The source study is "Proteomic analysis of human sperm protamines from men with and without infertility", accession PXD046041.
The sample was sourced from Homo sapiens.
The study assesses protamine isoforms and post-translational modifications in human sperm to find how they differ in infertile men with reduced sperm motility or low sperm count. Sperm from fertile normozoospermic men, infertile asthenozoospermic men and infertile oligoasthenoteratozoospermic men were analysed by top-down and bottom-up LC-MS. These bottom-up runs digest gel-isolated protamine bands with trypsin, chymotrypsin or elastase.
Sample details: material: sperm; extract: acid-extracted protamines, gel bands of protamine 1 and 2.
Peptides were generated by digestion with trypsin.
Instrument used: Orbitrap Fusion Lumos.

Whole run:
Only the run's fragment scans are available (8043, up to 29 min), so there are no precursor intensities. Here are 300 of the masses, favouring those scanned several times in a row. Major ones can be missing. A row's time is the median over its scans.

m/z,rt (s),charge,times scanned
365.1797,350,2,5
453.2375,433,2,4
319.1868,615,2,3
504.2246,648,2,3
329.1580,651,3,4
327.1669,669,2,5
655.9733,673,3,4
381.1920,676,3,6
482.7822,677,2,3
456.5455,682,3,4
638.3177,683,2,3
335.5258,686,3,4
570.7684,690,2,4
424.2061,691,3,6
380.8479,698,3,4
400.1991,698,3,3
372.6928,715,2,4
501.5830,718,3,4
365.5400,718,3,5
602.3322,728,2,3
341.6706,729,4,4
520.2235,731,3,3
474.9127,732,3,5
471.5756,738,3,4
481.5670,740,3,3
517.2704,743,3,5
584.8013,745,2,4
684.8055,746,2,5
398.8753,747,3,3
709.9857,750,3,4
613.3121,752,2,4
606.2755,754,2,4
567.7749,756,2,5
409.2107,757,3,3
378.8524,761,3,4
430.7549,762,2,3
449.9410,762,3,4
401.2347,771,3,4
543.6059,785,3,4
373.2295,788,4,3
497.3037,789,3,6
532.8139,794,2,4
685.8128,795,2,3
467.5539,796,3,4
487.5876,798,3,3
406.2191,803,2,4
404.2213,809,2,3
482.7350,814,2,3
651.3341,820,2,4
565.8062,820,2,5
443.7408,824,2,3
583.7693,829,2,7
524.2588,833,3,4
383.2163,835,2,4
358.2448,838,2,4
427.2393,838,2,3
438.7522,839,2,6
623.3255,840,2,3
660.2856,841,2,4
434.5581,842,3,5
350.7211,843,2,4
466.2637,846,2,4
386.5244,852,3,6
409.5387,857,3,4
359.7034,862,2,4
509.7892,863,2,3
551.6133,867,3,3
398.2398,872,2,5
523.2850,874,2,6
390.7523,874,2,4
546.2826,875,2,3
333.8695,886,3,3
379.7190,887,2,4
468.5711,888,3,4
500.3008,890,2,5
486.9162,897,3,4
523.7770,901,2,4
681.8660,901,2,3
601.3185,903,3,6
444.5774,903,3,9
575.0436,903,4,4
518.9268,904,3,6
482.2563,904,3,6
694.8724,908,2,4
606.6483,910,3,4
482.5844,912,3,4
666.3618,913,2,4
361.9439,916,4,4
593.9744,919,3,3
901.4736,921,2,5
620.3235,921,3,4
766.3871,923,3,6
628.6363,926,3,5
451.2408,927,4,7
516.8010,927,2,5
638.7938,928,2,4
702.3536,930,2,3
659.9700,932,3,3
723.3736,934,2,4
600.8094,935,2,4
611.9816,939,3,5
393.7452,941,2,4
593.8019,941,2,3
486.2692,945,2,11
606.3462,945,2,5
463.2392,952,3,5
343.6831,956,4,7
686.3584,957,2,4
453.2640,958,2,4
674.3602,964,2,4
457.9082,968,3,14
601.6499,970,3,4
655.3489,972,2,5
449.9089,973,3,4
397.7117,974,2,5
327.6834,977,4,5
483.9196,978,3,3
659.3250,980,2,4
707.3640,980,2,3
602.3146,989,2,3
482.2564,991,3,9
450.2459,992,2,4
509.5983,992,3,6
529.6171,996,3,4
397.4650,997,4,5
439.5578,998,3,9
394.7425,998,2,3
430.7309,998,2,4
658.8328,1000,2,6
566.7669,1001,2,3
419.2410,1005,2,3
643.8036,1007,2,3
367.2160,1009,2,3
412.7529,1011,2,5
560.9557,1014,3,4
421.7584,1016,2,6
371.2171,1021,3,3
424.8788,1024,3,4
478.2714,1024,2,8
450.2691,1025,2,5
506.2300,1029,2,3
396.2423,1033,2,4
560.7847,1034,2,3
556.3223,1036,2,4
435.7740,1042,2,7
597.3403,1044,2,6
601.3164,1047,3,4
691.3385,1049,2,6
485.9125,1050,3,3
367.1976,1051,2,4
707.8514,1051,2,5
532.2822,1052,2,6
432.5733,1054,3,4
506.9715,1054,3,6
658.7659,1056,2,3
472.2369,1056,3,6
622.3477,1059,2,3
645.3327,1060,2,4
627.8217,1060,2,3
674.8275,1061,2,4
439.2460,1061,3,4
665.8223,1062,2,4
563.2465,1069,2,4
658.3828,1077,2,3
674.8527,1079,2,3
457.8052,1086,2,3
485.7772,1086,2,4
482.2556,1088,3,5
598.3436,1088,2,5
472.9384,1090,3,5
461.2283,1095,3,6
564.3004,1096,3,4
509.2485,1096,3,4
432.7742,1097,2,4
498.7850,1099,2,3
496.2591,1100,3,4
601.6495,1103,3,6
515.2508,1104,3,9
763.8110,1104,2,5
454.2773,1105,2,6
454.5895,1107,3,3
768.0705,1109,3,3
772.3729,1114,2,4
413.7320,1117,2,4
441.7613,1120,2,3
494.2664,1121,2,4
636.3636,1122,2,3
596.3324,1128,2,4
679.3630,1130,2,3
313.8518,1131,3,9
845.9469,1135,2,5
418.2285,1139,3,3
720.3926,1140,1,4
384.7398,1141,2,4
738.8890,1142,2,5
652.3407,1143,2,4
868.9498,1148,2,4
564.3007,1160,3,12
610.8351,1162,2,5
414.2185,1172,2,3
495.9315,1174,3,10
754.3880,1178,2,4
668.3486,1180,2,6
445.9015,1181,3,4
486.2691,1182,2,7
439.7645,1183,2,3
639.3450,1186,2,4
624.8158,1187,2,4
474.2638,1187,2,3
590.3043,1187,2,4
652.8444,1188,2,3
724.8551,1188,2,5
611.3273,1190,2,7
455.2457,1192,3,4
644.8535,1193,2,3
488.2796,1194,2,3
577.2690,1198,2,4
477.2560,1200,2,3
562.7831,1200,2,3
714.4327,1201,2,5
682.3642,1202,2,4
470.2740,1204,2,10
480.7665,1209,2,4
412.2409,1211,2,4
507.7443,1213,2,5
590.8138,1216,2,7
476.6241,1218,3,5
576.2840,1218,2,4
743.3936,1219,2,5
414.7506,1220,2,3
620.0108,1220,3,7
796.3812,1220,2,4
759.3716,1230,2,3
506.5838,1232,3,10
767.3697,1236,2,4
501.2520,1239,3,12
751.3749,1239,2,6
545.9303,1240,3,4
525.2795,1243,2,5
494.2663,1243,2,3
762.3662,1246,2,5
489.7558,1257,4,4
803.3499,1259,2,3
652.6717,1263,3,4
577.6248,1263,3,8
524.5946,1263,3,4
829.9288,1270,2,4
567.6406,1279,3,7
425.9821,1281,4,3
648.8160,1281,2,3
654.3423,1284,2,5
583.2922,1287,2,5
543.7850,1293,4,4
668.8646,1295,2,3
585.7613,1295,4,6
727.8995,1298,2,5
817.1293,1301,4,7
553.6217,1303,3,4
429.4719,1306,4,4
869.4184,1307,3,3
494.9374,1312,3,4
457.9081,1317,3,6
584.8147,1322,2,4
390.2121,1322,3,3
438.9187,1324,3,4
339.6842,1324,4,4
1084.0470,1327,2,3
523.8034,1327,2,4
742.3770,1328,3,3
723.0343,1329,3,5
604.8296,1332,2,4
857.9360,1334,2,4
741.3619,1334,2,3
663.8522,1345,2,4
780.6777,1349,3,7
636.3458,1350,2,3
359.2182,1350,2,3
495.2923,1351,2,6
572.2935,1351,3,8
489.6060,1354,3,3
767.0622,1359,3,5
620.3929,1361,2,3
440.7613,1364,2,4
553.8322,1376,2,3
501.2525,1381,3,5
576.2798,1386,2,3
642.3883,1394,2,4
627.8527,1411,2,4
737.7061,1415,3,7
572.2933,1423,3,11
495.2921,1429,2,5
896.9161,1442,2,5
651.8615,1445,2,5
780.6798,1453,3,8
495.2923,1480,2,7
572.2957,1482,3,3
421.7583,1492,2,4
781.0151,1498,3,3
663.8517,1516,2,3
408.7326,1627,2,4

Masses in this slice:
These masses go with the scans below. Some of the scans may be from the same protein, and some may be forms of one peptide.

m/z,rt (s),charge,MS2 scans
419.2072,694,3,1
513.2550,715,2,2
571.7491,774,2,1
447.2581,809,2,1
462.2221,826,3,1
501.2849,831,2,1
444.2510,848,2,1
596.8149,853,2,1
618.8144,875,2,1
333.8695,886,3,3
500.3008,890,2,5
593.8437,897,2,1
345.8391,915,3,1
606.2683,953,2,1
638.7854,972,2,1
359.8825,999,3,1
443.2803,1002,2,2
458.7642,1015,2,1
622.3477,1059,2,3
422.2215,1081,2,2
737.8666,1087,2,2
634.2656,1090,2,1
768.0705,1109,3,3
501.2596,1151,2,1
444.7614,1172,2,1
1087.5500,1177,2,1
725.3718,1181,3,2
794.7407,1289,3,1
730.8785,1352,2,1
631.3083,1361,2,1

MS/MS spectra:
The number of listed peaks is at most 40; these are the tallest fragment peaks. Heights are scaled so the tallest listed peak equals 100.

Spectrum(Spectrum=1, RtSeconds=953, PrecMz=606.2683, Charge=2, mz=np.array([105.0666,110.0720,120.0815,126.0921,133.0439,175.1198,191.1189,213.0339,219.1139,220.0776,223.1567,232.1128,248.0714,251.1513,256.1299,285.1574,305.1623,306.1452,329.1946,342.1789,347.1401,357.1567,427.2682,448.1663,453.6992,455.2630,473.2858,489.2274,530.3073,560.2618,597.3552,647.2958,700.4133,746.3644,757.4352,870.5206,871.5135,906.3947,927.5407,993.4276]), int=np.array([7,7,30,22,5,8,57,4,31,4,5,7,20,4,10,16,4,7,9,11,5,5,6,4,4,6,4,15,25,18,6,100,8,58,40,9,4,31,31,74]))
Peak annotations: 175.1198 is y1 +R, 329.1946 is y3 +GP, 489.2274 is y4 +C(cam), 560.2618 is y5 +A, 647.2958 is y6 +S, 746.3644 is y7 +V, 906.3947 is y8 +C(cam), 453.6992 is y8^2, 993.4276 is y9 +S, 219.1139 is b2 +AF, 306.1452 is b3 +S, 448.1663 is b4-H2O, 191.1189 is a2, 220.0776 is SC(cam)-CO internal, 248.0714 is SC(cam) internal, 347.1401 is SC(cam)V internal, 120.0815 is imm(F), 133.0439 is imm(C(cam))
Candidate: AFSC(cam)VSAC(cam)GPR, high

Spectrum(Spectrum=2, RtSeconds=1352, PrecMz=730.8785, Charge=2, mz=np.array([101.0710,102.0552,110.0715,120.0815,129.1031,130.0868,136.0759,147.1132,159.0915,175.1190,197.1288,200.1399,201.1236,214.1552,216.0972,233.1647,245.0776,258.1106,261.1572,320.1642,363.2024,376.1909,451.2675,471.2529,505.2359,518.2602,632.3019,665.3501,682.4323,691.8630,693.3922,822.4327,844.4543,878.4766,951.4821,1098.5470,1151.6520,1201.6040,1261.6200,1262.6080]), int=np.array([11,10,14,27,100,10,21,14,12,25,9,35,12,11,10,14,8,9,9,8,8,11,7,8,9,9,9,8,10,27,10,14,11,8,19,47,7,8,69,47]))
Peak annotations: 175.1190 is y1 +R, 451.2675 is y3 +LY, 693.3922 is y5 +LE, 822.4327 is y6 +E, 951.4821 is y7 +E, 1098.5470 is y8 +F, 1261.6200 is y9 +Y, 200.1399 is b2 +AK, 363.2024 is b3 +Y, 320.1642 is b5^2 +FE, 102.0552 is imm(E), 120.0815 is imm(F), 136.0759 is imm(Y)
Candidate: AKYFEELELYR, fairly high
Source protein: High mobility group protein B4 (HMGB4, Q8WW32)

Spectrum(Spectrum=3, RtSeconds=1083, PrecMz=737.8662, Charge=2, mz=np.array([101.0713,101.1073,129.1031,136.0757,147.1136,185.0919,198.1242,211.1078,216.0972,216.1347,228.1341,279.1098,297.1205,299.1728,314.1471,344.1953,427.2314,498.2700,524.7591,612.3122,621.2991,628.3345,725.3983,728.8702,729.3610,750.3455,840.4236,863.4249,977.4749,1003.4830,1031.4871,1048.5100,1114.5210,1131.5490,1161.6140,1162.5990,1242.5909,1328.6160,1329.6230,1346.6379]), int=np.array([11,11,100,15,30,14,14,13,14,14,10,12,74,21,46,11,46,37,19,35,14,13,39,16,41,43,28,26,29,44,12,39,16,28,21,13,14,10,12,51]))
Peak annotations: nothing assigned
Candidate: none found

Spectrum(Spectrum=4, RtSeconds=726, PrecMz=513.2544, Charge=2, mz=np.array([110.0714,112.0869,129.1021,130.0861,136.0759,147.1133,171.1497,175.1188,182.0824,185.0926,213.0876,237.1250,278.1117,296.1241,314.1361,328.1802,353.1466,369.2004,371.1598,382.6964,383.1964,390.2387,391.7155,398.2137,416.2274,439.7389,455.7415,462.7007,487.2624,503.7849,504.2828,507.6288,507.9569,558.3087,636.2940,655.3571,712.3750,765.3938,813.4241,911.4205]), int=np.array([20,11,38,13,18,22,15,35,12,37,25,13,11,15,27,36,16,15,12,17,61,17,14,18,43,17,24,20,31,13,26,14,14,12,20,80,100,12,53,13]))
Peak annotations: 175.1188 is y1 +R, 416.2274 is y4 +GPS, 487.2624 is y5 +A, 558.3087 is y6 +A, 655.3571 is y7 +P, 328.1802 is y7^2, 712.3750 is y8 +G, 813.4241 is y9 +T, 455.7415 is y10^2 +P, 213.0876 is b2 +DP, 314.1361 is b3 +T, 371.1598 is b4 +G, 398.2137 is y4-H2O, 296.1241 is b3-H2O, 353.1466 is b4-H2O, 185.0926 is a2, 112.0869 is imm(R-NH3)
Candidate: DPTGPAAGPSR, high
Source protein: Ferritin, mitochondrial (FTMT, Q8N4E7)

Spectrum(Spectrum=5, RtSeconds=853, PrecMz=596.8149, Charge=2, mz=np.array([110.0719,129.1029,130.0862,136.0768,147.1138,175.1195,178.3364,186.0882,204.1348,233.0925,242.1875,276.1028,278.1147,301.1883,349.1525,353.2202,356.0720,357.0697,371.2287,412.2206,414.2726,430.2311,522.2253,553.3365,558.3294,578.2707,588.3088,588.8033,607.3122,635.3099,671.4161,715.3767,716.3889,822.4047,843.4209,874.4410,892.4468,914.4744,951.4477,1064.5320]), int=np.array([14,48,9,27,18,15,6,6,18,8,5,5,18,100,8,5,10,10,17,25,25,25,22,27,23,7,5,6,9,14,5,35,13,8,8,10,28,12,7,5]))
Peak annotations: 147.1138 is y1 +K, 204.1348 is y2 +G, 301.1883 is y3 +P, 430.2311 is y4 +E, 558.3294 is y5 +K, 671.4161 is y6 +L, 822.4047 is y7 +C(triox), 951.4477 is y8 +E, 1064.5320 is y9 +L, 242.1875 is b2 +KL, 371.2287 is b3 +E, 522.2253 is b4 +C(triox), 635.3099 is b5 +L, 892.4468 is b7 +KE, 129.1029 is y1-H2O, 130.0862 is y1-NH3, 412.2206 is y4-H2O, 353.2202 is b3-H2O, 874.4410 is b7-H2O, 607.3122 is a5, 588.3088 is prec-NH3^2
Candidate: KLEC(triox)LKEPGK, fairly high
Source protein: Calcium-binding tyrosine phosphorylation-regulated protein (CABYR, O75952)

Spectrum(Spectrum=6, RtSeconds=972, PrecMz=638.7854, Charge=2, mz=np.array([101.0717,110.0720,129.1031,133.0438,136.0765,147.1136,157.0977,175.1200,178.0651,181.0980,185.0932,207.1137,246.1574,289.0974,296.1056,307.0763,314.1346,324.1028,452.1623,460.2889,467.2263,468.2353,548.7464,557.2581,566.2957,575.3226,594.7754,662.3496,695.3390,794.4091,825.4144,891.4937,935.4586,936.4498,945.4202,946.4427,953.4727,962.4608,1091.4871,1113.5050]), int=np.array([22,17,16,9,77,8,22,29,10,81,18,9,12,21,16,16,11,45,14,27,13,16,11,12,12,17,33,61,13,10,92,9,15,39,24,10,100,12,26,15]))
Peak annotations: 175.1200 is y1 +R, 246.1574 is y2 +A, 460.2889 is y4 +TL, 575.3226 is y5 +D, 662.3496 is y6 +S, 825.4144 is y7 +Y, 953.4727 is y8 +Q, 1113.5050 is y9 +C(cam), 557.2581 is y9^2, 324.1028 is b2 +YC(cam), 452.1623 is b3 +Q, 935.4586 is y8-H2O, 936.4498 is y8-NH3, 468.2353 is y8-H2O^2, 548.7464 is y9-NH3^2, 296.1056 is a2, 289.0974 is C(cam)Q internal, 101.0717 is imm(Q), 133.0438 is imm(C(cam)), 136.0765 is imm(Y)
Candidate: YC(cam)QYSDTLAR, high
Source protein: Lysozyme-like protein 4 (LYZL4, Q96KX0)

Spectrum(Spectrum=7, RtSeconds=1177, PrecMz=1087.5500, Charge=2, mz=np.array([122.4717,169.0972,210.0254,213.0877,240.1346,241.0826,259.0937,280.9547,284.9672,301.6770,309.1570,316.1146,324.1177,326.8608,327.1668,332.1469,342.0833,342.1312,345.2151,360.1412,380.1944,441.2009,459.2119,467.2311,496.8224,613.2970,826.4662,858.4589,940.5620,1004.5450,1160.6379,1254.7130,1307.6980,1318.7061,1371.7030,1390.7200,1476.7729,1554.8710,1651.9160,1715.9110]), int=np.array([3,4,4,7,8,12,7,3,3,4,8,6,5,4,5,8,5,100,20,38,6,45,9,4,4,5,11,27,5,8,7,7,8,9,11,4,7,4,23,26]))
Peak annotations: 345.2151 is y3 +PTK, 1004.5450 is y9, 1160.6379 is y11 +GV, 1318.7061 is y13 +SA, 1476.7729 is y15 +SA, 1715.9110 is y18 +PAA, 858.4589 is y18^2, 259.0937 is b2 +(ac)-SE, 360.1412 is b3 +T, 459.2119 is b4 +V, 1254.7130 is y13-CH4SO, 1651.9160 is y18-CH4SO, 241.0826 is b2-H2O, 342.1312 is b3-H2O, 441.2009 is b4-H2O, 332.1469 is a3, 169.0972 is PA internal, 240.1346 is PAA internal, 327.1668 is PAAS internal
Candidate: (ac)-SETVPAASASAGVAAM(ox)EKLPTK, fairly high
Source protein: Histone H1t (H1-6, P22492)

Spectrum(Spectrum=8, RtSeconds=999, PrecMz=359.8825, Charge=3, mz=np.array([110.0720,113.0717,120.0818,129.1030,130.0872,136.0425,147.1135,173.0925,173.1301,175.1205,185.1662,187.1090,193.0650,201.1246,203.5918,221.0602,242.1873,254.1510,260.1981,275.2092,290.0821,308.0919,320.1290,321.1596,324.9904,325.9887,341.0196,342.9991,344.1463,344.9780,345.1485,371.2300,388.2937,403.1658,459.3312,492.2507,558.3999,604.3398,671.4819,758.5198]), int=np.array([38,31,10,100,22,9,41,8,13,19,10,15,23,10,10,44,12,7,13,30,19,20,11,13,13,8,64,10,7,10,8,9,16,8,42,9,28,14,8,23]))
Peak annotations: 147.1135 is y1 +K, 275.2092 is y2 +K, 388.2937 is y3 +L, 459.3312 is y4 +A, 558.3999 is y5 +V, 671.4819 is y6 +L, 758.5198 is y7 +S, 320.1290 is b3 +VGM(diox), 130.0872 is y1-NH3, 129.1030 is a2, 290.0821 is GM(diox)S-H2O internal, 308.0919 is GM(diox)S internal, 371.2300 is SLVA internal
Candidate: VGM(diox)SLVALKK, fairly high
Source protein: Histone H1t (H1-6, P22492)

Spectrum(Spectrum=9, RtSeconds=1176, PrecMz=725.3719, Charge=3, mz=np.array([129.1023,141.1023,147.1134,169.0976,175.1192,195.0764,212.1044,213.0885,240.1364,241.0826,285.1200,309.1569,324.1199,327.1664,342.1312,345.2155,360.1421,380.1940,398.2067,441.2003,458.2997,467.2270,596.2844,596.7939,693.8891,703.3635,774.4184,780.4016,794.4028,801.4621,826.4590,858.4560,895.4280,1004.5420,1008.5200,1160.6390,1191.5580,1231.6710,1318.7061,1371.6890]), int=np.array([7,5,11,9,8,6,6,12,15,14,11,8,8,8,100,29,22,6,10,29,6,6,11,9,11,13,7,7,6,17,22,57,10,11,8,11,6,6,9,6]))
The same neutral mass as scan 7, in a different charge state and at about the same time. Shared peaks include scan 7's b3, y3, y9, y11, y13 and y18^2.
Peak annotations: 147.1134 is y1 +K, 345.2155 is y3 +PT, 458.2997 is y4 +L, 1004.5420 is y9, 1160.6390 is y11 +GV, 1231.6710 is y12 +A, 1318.7061 is y13 +S, 774.4184 is y16^2 +ASA, 858.4560 is y18^2 +PA, 360.1421 is b3 +(ac)-SET, 129.1023 is y1-H2O, 826.4590 is y18-CH4SO^2, 241.0826 is b2-H2O, 342.1312 is b3-H2O, 441.2003 is b4-H2O, 141.1023 is PA-CO internal, 169.0976 is PA internal, 240.1364 is PAA internal, 327.1664 is PAAS internal, 398.2067 is PAASA internal
Candidate: (ac)-SETVPAASASAGVAAM(ox)EKLPTK, fairly high
Source protein: Histone H1t (H1-6, P22492)

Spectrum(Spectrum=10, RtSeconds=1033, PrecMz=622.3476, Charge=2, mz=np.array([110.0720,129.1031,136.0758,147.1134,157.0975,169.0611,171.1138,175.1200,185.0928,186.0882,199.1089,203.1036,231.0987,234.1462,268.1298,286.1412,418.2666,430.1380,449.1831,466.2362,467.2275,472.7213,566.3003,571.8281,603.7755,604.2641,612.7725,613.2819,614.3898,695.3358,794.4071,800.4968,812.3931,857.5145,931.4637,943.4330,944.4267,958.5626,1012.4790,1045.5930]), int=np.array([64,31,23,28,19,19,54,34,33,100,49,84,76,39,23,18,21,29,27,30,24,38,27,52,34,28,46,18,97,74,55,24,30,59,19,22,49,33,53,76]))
Peak annotations: 147.1134 is y1 +K, 234.1462 is y2 +S, 418.2666 is y4 +AL, 614.3898 is y6 +PV, 800.4968 is y8 +SV, 857.5145 is y9 +G, 958.5626 is y10 +T, 1045.5930 is y11 +S, 571.8281 is y12^2 +P, 199.1089 is b2 +TP, 286.1412 is b3 +S, 129.1031 is y1-H2O, 268.1298 is b3-H2O, 171.1138 is a2
Candidate: TPSTGSVPVALSK, high
Source protein: Transmembrane protein 190 (TMEM190, Q8WZ59)

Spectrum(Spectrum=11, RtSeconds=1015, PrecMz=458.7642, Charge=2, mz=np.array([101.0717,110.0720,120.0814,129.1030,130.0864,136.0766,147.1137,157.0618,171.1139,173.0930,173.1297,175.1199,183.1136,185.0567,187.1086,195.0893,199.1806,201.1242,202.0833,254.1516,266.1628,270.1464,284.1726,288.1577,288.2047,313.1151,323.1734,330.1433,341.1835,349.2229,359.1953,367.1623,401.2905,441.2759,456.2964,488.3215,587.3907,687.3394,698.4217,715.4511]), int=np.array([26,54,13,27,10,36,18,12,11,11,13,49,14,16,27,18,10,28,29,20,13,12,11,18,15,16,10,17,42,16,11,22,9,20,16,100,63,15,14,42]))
Peak annotations: 175.1199 is y1 +R, 288.2047 is y2 +L, 401.2905 is y3 +L, 488.3215 is y4 +S, 587.3907 is y5 +V, 715.4511 is y6 +Q, 202.0833 is b2 +SN, 330.1433 is b3 +Q, 698.4217 is y6-NH3, 349.2229 is y6-H2O^2, 185.0567 is b2-NH3, 313.1151 is b3-NH3, 173.1297 is SL-CO internal, 183.1136 is SL-H2O internal, 187.1086 is VS internal, 201.1242 is SL internal, 101.0717 is imm(Q)
Candidate: SNQVSLLR, high
Source protein: Spermatogenesis-associated protein 45 (SPATA45, Q537H7)

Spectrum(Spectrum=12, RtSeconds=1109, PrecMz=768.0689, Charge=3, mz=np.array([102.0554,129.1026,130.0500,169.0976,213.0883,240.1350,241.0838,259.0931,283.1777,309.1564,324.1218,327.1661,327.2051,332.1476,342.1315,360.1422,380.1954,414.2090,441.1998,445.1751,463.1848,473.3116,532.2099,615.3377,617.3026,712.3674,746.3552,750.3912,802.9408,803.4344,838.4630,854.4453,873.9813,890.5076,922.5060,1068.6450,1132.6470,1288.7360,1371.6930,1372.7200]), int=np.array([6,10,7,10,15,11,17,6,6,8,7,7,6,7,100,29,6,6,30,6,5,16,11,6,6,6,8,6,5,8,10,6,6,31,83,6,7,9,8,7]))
Against scan 9, this peptide measures about 128.09 Da heavier. The peaks in common include scan 9's b3. Moved by the same mass, divided by the ion's charge: scan 9's y3 to 473.3116 (y4 here), y9 to 1132.6470 (y10 here), y11 to 1288.7360 (y12 here), y16^2 to 838.4630 (y17^2 here), y18^2 to 922.5060 (y19^2 here).
Peak annotations: 473.3116 is y4, 1132.6470 is y10, 1288.7360 is y12 +GV, 802.9408 is y16^2, 838.4630 is y17^2 +A, 873.9813 is y18^2 +A, 922.5060 is y19^2 +P, 130.0500 is b1 +(ac)-S, 259.0931 is b2 +E, 360.1422 is b3 +T, 129.1026 is y1-H2O, 1068.6450 is y10-CH4SO, 890.5076 is y19-CH4SO^2, 241.0838 is b2-H2O, 342.1315 is b3-H2O, 441.1998 is b4-H2O, 102.0554 is a1, 332.1476 is a3, 169.0976 is PA internal, 240.1350 is PAA internal, 327.1661 is PAAS internal, 327.2051 is PTK internal
Candidate: (ac)-SETVPAASASAGVAAM(ox)EKLPTKK, fairly high
Source protein: Histone H1t (H1-6, P22492)

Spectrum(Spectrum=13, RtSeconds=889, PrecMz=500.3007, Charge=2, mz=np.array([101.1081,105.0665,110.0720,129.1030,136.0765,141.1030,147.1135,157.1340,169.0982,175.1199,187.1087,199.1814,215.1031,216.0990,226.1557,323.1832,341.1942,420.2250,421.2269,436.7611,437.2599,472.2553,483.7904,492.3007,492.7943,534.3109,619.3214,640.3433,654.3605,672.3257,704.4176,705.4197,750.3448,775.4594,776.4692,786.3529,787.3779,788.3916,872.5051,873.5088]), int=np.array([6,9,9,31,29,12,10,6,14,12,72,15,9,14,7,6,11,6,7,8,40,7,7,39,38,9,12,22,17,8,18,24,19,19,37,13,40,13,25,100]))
Peak annotations: 175.1199 is y1 +R, 420.2250 is y4 +SAS, 226.1557 is b2 +KP, 101.1081 is a1
Candidate: KPAGLISASR, fairly high
Source protein: Histone H1t (H1-6, P22492)

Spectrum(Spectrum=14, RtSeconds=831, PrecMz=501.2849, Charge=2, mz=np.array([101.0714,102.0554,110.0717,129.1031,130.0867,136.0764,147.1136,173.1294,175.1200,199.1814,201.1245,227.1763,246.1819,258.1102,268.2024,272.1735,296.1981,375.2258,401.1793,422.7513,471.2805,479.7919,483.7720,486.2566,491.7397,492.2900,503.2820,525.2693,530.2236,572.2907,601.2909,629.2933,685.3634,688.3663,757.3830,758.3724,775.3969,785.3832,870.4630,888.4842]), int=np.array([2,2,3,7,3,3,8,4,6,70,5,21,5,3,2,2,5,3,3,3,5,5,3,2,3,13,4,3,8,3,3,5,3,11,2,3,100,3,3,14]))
Peak annotations: 147.1136 is y1 +K, 246.1819 is y2 +V, 375.2258 is y3 +E, 503.2820 is y4 +Q, 688.3663 is y6 +GQ, 775.3969 is y7 +S, 888.4842 is y8 +L, 227.1763 is b2 +LL, 129.1031 is y1-H2O, 130.0867 is y1-NH3, 486.2566 is y4-NH3, 757.3830 is y7-H2O, 758.3724 is y7-NH3, 296.1981 is b3-H2O, 199.1814 is a2, 173.1294 is LS-CO internal, 201.1245 is LS internal, 258.1102 is QE internal, 401.1793 is SGQQ internal, 101.0714 is imm(Q), 102.0554 is imm(E)
Candidate: LLSGQQEVK, high
Source protein: Leucine-rich repeat-containing protein 37A (LRRC37A, A6NMS7) (or a close relative)

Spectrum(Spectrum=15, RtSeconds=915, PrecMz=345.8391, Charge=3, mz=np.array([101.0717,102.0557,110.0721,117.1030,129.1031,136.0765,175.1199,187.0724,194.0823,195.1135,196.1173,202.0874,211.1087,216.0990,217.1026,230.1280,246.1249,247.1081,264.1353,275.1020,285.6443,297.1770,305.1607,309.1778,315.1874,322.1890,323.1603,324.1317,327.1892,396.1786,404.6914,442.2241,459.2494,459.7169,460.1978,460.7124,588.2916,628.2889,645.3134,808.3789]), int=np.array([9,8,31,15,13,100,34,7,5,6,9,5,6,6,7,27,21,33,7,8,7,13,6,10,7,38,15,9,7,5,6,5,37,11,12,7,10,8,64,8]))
Peak annotations: 175.1199 is y1 +R, 322.1890 is y2 +F, 459.2494 is y3 +H, 230.1280 is y3^2, 588.2916 is y4 +E, 645.3134 is y5 +G, 323.1603 is y5^2, 808.3789 is y6 +Y, 404.6914 is y6^2, 305.1607 is y2-NH3, 442.2241 is y3-NH3, 285.6443 is y4-H2O^2, 628.2889 is y5-NH3, 396.1786 is y6-NH3^2, 459.7169 is y7-H2O^2, 211.1087 is b2-NH3, 187.0724 is GE internal, 324.1317 is GEH internal, 101.0717 is imm(Q), 102.0557 is imm(E), 110.0721 is imm(H), 136.0765 is imm(Y)
Candidate: VQYGEHFR, high
Source protein: Protein FAM209A (FAM209A, Q5JX71)

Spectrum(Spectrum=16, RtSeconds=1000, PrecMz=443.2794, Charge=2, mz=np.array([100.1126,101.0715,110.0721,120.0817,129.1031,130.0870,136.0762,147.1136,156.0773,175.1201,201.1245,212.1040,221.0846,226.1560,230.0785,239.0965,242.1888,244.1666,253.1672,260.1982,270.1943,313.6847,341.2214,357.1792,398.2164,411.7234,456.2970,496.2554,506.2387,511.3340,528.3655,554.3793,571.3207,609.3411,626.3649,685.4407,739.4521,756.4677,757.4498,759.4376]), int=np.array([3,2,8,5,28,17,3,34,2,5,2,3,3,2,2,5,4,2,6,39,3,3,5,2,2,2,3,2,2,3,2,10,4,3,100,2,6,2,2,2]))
Peak annotations: 147.1136 is y1 +K, 260.1982 is y2 +I, 270.1943 is b2 +IR, 511.3340 is b4 +LQ, 626.3649 is b5 +D, 313.6847 is b5^2, 739.4521 is b6 +I, 129.1031 is y1-H2O, 130.0870 is y1-NH3, 242.1888 is y2-H2O, 253.1672 is b2-NH3, 609.3411 is b5-NH3, 357.1792 is LQD internal, 101.0715 is imm(Q)
Candidate: IRLQDIK, fairly high
Source protein: Ferritin, mitochondrial (FTMT, Q8N4E7)

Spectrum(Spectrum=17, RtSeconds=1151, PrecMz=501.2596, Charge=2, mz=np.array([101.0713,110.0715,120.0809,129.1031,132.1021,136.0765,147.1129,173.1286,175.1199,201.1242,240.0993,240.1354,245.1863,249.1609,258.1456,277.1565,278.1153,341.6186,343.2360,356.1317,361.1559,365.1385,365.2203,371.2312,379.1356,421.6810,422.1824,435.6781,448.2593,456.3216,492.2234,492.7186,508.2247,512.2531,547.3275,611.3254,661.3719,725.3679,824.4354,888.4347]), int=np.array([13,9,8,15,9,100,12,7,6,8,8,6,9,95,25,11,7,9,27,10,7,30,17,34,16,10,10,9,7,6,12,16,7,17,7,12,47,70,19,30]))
Peak annotations: 147.1129 is y1 +K, 365.2203 is y3 +FA, 512.2531 is y4 +M(ox), 611.3254 is y5 +V, 725.3679 is y6 +N, 888.4347 is y7 +Y, 277.1565 is b2 +LY, 129.1031 is y1-H2O, 201.1242 is y2-NH3, 448.2593 is y4-CH4SO, 547.3275 is y5-CH4SO, 661.3719 is y6-CH4SO, 824.4354 is y7-CH4SO, 249.1609 is a2, 278.1153 is YN internal, 361.1559 is NVM(ox) internal, 508.2247 is NVM(ox)F internal, 120.0809 is imm(F), 136.0765 is imm(Y)
Candidate: LYNVM(ox)FAK, high
Source protein: A-kinase anchor protein 3 (AKAP3, O75969)

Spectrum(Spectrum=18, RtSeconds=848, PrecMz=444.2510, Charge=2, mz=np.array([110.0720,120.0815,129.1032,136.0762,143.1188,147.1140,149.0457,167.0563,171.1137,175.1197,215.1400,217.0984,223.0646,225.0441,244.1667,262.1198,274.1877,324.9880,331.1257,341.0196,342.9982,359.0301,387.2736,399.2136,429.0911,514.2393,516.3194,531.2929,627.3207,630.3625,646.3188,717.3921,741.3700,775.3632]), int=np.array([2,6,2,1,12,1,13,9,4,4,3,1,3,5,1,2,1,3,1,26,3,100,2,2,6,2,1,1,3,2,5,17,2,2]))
Peak annotations: 175.1197 is y1 +R, 274.1877 is y2 +V, 387.2736 is y3 +I, 516.3194 is y4 +E, 630.3625 is y5 +N, 717.3921 is y6 +S, 171.1137 is b2 +AV, 143.1188 is a2
Candidate: AVSNEIVR, high
Source protein: Myeloperoxidase (MPO, P05164)

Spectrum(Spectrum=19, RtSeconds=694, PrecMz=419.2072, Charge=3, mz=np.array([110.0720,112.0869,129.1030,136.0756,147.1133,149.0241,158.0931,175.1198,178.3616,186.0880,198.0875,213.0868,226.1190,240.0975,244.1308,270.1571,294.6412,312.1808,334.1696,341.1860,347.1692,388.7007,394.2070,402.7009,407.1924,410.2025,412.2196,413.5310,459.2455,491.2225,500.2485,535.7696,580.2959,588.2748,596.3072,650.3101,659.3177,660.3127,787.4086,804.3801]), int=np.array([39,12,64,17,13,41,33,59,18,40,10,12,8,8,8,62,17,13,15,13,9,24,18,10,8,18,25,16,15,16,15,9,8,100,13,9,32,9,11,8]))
Peak annotations: 175.1198 is y1 +R, 347.1692 is y3 +GD, 491.2225 is y5 +GS, 588.2748 is y6 +P, 294.6412 is y6^2, 659.3177 is y7 +A, 787.4086 is y8 +K, 394.2070 is y8^2, 500.2485 is y10^2 +PD, 535.7696 is y11^2 +A, 186.0880 is b2 +NA, 240.0975 is b3-NH3, 402.7009 is b9-H2O^2, 158.0931 is a2, 413.5310 is prec-NH3^3, 213.0868 is PD internal, 226.1190 is APG internal, 244.1308 is DK internal, 341.1860 is PDK internal, 412.2196 is APDK internal, 112.0869 is imm(R-NH3)
Candidate: NAAPDKAPGSGDR, high
Source protein: A-kinase anchor protein 3 (AKAP3, O75969)

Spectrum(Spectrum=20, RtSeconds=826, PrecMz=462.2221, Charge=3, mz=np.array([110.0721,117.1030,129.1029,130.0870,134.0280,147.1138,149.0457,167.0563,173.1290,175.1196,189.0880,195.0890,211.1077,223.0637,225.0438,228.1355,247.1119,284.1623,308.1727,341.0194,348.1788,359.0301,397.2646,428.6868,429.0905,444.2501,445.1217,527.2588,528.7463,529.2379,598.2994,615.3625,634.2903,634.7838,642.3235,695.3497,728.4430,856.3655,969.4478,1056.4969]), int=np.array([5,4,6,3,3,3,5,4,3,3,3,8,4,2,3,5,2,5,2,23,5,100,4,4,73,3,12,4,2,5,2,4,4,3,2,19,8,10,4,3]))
Peak annotations: 175.1196 is y1 +R, 856.3655 is y6, 428.6868 is y6^2, 528.7463 is y8^2 +TV
Candidate: TQVTVQYM(ox)QDR, fairly high
Source protein: S-adenosylmethionine synthase isoform type-2 (MAT2A, P31153)

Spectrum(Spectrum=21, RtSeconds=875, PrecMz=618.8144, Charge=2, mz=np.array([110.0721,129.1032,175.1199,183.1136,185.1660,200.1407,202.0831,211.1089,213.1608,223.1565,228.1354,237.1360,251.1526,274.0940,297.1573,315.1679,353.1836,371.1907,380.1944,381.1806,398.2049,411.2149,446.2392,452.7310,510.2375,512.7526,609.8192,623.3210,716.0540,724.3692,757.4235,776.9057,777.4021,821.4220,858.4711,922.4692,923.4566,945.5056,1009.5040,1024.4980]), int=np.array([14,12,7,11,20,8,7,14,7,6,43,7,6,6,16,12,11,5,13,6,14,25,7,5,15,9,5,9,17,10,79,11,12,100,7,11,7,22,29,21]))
Peak annotations: 175.1199 is y1 +R, 510.2375 is y4 +TSM(ox), 623.3210 is y5 +I, 724.3692 is y6 +T, 821.4220 is y7 +P, 411.2149 is y7^2, 922.4692 is y8 +T, 1009.5040 is y9 +S, 228.1354 is b2 +LN, 315.1679 is b3 +S, 446.2392 is y4-CH4SO, 757.4235 is y7-CH4SO, 858.4711 is y8-CH4SO, 452.7310 is y8-H2O^2, 945.5056 is y9-CH4SO, 211.1089 is b2-NH3, 297.1573 is b3-H2O, 398.2049 is b4-H2O, 200.1407 is a2, 609.8192 is prec-H2O^2, 202.0831 is NS internal
Candidate: LNSTPTITSM(ox)R, high
Source protein: Cilia- and flagella-associated protein 276 (CFAP276, Q5T5A4)

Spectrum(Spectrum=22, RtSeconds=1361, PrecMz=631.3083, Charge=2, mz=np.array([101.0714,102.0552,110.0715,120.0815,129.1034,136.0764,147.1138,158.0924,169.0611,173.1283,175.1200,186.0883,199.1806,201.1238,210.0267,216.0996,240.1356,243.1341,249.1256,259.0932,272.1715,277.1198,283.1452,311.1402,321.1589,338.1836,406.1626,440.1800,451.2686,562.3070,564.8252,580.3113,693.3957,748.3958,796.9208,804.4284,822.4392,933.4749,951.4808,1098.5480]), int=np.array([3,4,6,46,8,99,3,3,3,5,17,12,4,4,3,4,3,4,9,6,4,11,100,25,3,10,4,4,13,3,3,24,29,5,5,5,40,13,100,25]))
Compared with scan 2, the neutral mass is about 199.14 Da lighter. The peaks in common include that scan's y1, y3, y5, y6, y7 and y8.
Peak annotations: 175.1200 is y1 +R, 338.1836 is y2 +Y, 451.2686 is y3 +L, 580.3113 is y4 +E, 693.3957 is y5 +L, 822.4392 is y6 +E, 951.4808 is y7 +E, 1098.5480 is y8 +F, 311.1402 is b2 +YF, 440.1800 is b3 +E, 158.0924 is y1-NH3, 321.1589 is y2-NH3, 804.4284 is y6-H2O, 933.4749 is y7-H2O, 283.1452 is a2, 243.1341 is EL internal, 249.1256 is FE-CO internal, 259.0932 is EE internal, 277.1198 is FE internal, 406.1626 is FEE internal, 102.0552 is imm(E), 120.0815 is imm(F), 136.0764 is imm(Y)
Candidate: YFEELELYR, high
Source protein: High mobility group protein B4 (HMGB4, Q8WW32)

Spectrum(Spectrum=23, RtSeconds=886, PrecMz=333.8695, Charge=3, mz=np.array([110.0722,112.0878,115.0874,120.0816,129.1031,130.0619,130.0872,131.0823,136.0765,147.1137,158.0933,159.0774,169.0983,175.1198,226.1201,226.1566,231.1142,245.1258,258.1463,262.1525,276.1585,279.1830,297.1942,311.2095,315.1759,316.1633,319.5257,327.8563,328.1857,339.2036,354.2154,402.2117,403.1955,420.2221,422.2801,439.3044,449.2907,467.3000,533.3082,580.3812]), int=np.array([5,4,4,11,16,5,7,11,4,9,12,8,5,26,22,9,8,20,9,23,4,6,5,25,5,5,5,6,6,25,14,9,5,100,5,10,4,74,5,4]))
Same neutral mass as scan 13, at another charge and at about the same time. Recurring here: that scan's b2, y1 and y4.
Peak annotations: 175.1198 is y1 +R, 262.1525 is y2 +S, 420.2221 is y4 +SA, 533.3082 is y5 +I, 226.1566 is b2 +KP, 297.1942 is b3 +A, 354.2154 is b4 +G, 467.3000 is b5 +L, 580.3812 is b6 +I, 158.0933 is y1-NH3, 245.1258 is y2-NH3, 315.1759 is y3-H2O, 316.1633 is y3-NH3, 402.2117 is y4-H2O, 403.1955 is y4-NH3, 279.1830 is b3-H2O, 169.0983 is b4-NH3^2, 449.2907 is b5-H2O, 439.3044 is a5, 131.0823 is SA-CO internal, 159.0774 is SA internal, 226.1201 is PAG internal, 339.2036 is PAGL internal, 112.0878 is imm(R-NH3)
Candidate: KPAGLISASR, high
Source protein: Histone H1t (H1-6, P22492)

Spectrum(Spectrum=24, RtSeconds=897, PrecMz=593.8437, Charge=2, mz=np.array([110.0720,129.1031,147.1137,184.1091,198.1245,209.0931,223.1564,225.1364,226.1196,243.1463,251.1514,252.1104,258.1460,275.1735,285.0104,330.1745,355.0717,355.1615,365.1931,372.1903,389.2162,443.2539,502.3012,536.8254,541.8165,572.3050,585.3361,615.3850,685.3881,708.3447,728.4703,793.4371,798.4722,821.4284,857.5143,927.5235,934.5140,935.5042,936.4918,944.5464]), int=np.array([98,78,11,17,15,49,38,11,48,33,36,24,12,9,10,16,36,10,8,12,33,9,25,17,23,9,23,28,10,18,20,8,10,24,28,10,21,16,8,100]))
Peak annotations: 147.1137 is y1 +K, 275.1735 is y2 +Q, 389.2162 is y3 +N, 502.3012 is y4 +L, 615.3850 is y5 +L, 728.4703 is y6 +I, 857.5143 is y7 +E, 944.5464 is y8 +S, 536.8254 is y9^2 +K, 243.1463 is b2 +NK, 572.3050 is b5 +SEI, 685.3881 is b6 +L, 798.4722 is b7 +L, 129.1031 is y1-H2O, 258.1460 is y2-NH3, 372.1903 is y3-NH3, 927.5235 is y8-NH3, 225.1364 is b2-H2O, 226.1196 is b2-NH3, 585.3361 is prec-NH3^2, 443.2539 is SEIL internal
Candidate: NKSEILLNQK, high
Source protein: Cilia- and flagella-associated protein 276 (CFAP276, Q5T5A4)

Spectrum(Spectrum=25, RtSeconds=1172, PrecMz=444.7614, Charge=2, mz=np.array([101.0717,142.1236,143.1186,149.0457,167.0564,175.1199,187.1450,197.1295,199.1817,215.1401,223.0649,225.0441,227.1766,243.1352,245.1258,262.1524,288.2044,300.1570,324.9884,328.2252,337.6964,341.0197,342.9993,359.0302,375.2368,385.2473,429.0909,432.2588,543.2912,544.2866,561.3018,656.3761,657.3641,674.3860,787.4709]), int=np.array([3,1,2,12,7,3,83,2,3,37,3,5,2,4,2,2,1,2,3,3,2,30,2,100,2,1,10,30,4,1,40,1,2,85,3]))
Peak annotations: 175.1199 is y1 +R, 262.1524 is y2 +S, 375.2368 is y3 +I, 432.2588 is y4 +G, 561.3018 is y5 +E, 674.3860 is y6 +L, 337.6964 is y6^2, 787.4709 is y7 +L, 215.1401 is b2 +TL, 328.2252 is b3 +L, 245.1258 is y2-NH3, 543.2912 is y5-H2O, 656.3761 is y6-H2O, 657.3641 is y6-NH3, 197.1295 is b2-H2O, 187.1450 is a2, 199.1817 is LL-CO internal, 227.1766 is LL internal, 243.1352 is LE internal, 300.1570 is LEG internal
Candidate: TLLEGISR, high
Source protein: Calcium-binding tyrosine phosphorylation-regulated protein (CABYR, O75952)

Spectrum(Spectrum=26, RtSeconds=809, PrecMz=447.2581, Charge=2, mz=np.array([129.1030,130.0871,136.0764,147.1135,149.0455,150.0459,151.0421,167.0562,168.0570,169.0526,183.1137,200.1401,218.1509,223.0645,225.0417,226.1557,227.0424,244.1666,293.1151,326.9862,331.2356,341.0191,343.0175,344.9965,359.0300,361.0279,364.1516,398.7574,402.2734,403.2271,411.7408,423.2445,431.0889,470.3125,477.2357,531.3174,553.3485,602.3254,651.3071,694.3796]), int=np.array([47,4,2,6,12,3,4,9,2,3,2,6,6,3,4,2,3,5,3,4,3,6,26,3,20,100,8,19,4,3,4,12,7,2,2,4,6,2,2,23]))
Peak annotations: 147.1135 is y1 +K, 218.1509 is y2 +A, 331.2356 is y3 +L, 402.2734 is y4 +A, 531.3174 is y5 +E, 694.3796 is y6 +Y, 411.7408 is y7^2 +K, 200.1401 is b2 +AK, 129.1030 is y1-H2O, 130.0871 is y1-NH3, 403.2271 is y7-NH3^2, 183.1137 is b2-NH3, 136.0764 is imm(Y)
Candidate: AKYEALAK, high
Source protein: High mobility group protein B4 (HMGB4, Q8WW32)

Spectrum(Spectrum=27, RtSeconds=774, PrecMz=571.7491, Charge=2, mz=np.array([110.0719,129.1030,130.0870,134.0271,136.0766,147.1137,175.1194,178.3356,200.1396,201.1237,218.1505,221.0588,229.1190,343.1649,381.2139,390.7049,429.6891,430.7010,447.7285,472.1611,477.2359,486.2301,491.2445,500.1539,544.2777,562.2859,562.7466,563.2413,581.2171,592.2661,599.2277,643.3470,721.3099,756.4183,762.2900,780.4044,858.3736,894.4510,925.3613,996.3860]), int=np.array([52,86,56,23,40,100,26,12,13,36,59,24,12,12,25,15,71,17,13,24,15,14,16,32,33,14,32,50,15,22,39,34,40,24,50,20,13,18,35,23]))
Peak annotations: 147.1137 is y1 +K, 218.1505 is y2 +A, 381.2139 is y3 +Y, 544.2777 is y4 +Y, 643.3470 is y5 +V, 780.4044 is y6 +H, 390.7049 is y6^2, 500.1539 is b4, 599.2277 is b5 +V, 762.2900 is b6 +Y, 925.3613 is b7 +Y, 996.3860 is b8 +A, 129.1030 is y1-H2O, 130.0870 is y1-NH3, 200.1396 is y2-H2O, 201.1237 is y2-NH3, 581.2171 is b5-H2O, 472.1611 is a4, 562.7466 is prec-H2O^2, 563.2413 is prec-NH3^2, 110.0719 is imm(H), 136.0766 is imm(Y)
Candidate: C(cam)SN(deam)HVYYAK, very low
Source protein: Acrosin-binding protein (ACRBP, Q8NEB7), if the peptide is right

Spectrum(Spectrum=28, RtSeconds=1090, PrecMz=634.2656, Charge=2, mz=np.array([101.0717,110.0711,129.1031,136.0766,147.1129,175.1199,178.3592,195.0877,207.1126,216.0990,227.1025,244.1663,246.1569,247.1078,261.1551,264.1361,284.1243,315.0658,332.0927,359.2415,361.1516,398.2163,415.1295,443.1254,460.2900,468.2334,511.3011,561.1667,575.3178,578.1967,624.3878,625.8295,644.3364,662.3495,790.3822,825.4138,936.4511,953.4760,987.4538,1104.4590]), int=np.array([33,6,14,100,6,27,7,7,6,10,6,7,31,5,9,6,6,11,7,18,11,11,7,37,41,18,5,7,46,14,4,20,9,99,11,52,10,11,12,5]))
Compared with scan 6, the neutral mass is about 9.04 Da lighter. Recurring here: that scan's y1, y2, y4, y5, y6, y7 and y8. Moved by the same mass: that scan's b2 to 315.0658, b3 to 443.1254, y9 to 1104.4590.
Peak annotations: 175.1199 is y1 +R, 246.1569 is y2 +A, 359.2415 is y3 +L, 460.2900 is y4 +T, 575.3178 is y5 +D, 662.3495 is y6 +S, 825.4138 is y7 +Y, 953.4760 is y8 +Q, 1104.4590 is y9 +C(triox), 315.0658 is b2 +YC(triox), 443.1254 is b3 +Q, 644.3364 is y6-H2O, 936.4511 is y8-NH3, 468.2334 is y8-H2O^2, 415.1295 is a3, 101.0717 is imm(Q), 136.0766 is imm(Y)
Candidate: YC(triox)QYSDTLAR, fairly high
Source protein: Lysozyme-like protein 4 (LYZL4, Q96KX0)

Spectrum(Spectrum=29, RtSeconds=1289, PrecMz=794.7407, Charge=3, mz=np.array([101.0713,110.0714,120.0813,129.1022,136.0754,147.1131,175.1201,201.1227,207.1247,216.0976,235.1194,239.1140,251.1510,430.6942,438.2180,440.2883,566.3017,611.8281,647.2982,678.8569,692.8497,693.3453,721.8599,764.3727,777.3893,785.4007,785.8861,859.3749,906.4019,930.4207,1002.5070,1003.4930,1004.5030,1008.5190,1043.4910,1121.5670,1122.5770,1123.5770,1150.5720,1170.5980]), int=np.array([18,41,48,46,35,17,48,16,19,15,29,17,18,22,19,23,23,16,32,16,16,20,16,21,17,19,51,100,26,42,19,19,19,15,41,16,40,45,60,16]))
Peak annotations: 175.1201 is y1 +R, 647.2982 is y5, 859.3749 is y7 +PD, 930.4207 is y8 +A, 1043.4910 is y9 +L, 678.8569 is y12^2 +ITV, 1008.5190 is b12-H2O, 1122.5770 is b13-NH3, 101.0713 is a1, 216.0976 is ASG internal, 1123.5770 is b13-NH3 M+1
Candidate: QIASGPVATGGSITVLAPDSC(cam)QPR, fairly high

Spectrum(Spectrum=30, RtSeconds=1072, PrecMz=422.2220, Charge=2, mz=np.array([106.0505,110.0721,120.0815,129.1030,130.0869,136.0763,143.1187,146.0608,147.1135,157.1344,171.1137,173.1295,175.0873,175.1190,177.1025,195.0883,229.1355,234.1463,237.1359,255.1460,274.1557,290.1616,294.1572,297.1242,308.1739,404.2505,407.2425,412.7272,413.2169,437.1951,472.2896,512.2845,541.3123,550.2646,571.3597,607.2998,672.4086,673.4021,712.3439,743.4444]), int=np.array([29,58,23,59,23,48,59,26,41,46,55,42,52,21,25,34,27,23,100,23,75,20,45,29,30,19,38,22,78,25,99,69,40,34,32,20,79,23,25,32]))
Peak annotations: nothing assigned
Candidate: no peptide assigned

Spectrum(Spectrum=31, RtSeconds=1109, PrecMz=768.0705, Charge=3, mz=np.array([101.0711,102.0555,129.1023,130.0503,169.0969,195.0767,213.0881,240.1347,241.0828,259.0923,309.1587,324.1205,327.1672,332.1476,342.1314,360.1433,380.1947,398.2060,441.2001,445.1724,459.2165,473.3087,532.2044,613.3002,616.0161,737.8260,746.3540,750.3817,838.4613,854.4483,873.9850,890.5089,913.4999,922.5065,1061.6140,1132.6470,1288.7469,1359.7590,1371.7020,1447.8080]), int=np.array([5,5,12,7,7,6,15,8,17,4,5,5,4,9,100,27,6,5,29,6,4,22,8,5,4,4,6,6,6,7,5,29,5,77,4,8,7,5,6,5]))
Same precursor as scan 12 and at about the same time. Shared peaks include that scan's b2, b3, y4, y10, y12, y17^2, y18^2 and y19^2.
Peak annotations: 473.3087 is y4, 1061.6140 is y9, 1132.6470 is y10 +A, 1288.7469 is y12 +GV, 1359.7590 is y13 +A, 838.4613 is y17^2, 873.9850 is y18^2 +A, 922.5065 is y19^2 +P, 130.0503 is b1 +(ac)-S, 259.0923 is b2 +E, 360.1433 is b3 +T, 459.2165 is b4 +V, 129.1023 is y1-H2O, 890.5089 is y19-CH4SO^2, 913.4999 is y19-H2O^2, 241.0828 is b2-H2O, 342.1314 is b3-H2O, 441.2001 is b4-H2O, 102.0555 is a1, 332.1476 is a3, 169.0969 is PA internal, 240.1347 is PAA internal, 327.1672 is PAAS internal, 398.2060 is PAASA internal
Candidate: (ac)-SETVPAASASAGVAAM(ox)EKLPTKK, high
Source protein: Histone H1t (H1-6, P22492)

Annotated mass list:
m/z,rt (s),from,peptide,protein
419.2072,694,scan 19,NAAPDKAPGSGDR,AKAP3
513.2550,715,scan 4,DPTGPAAGPSR,FTMT
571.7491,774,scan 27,C(cam)SN(deam)HVYYAK (only a guess),"ACRBP, if the peptide is right"
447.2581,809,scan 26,AKYEALAK,HMGB4
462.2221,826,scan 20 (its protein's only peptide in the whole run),TQVTVQYM(ox)QDR,MAT2A (rests on one peptide)
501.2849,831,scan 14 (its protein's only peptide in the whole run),LLSGQQEVK,LRRC37A (or a close relative) (rests on one peptide)
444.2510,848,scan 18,AVSNEIVR,MPO
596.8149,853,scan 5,KLEC(triox)LKEPGK,CABYR
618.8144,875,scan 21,LNSTPTITSM(ox)R,CFAP276
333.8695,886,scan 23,KPAGLISASR,H1-6
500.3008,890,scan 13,KPAGLISASR,H1-6
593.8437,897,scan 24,NKSEILLNQK,CFAP276
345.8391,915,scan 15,VQYGEHFR,FAM209A
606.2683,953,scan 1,AFSC(cam)VSAC(cam)GPR,-
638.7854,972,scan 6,YC(cam)QYSDTLAR,LYZL4
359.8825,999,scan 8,VGM(diox)SLVALKK,H1-6
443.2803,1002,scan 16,IRLQDIK,FTMT
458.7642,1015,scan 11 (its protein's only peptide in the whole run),SNQVSLLR,SPATA45 (rests on one peptide)
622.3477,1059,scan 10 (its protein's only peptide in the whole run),TPSTGSVPVALSK,TMEM190 (rests on one peptide)
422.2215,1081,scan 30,unknown,-
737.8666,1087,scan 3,unknown,-
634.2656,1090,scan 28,YC(triox)QYSDTLAR,LYZL4
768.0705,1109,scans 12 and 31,(ac)-SETVPAASASAGVAAM(ox)EKLPTKK,H1-6
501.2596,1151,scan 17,LYNVM(ox)FAK,AKAP3
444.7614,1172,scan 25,TLLEGISR,CABYR
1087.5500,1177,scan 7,(ac)-SETVPAASASAGVAAM(ox)EKLPTK,H1-6
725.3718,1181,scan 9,(ac)-SETVPAASASAGVAAM(ox)EKLPTK,H1-6
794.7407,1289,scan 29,QIASGPVATGGSITVLAPDSC(cam)QPR,-
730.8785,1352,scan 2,AKYFEELELYR,HMGB4
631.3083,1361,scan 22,YFEELELYR,HMGB4

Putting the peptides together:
- Scans 2, 22 and 26: 3 peptides of High mobility group protein B4 (HMGB4, Q8WW32). These scans cover residues 58-65 and 151-161 of its 186 residues.
- Scans 4 and 16: 2 peptides of Ferritin, mitochondrial (FTMT, Q8N4E7). These scans cover residues 57-67 and 140-146 of its 242 residues.
- Scans 5 and 25: 2 peptides of Calcium-binding tyrosine phosphorylation-regulated protein (CABYR, O75952). These scans cover residues 16-23 and 79-88 of its 493 residues.
- Scans 7, 8, 9, 12, 13, 23 and 31: 4 peptides of Histone H1t (H1-6, P22492). These scans cover residues 2-24, 28-37 and 59-68 of its 207 residues.
- Scans 17 and 19: 2 peptides of A-kinase anchor protein 3 (AKAP3, O75969). These scans cover residues 189-201 and 381-388 of its 853 residues.
- Scans 21 and 24: 2 peptides of Cilia- and flagella-associated protein 276 (CFAP276, Q5T5A4). These scans cover residues 47-57 and 89-98 of its 169 residues.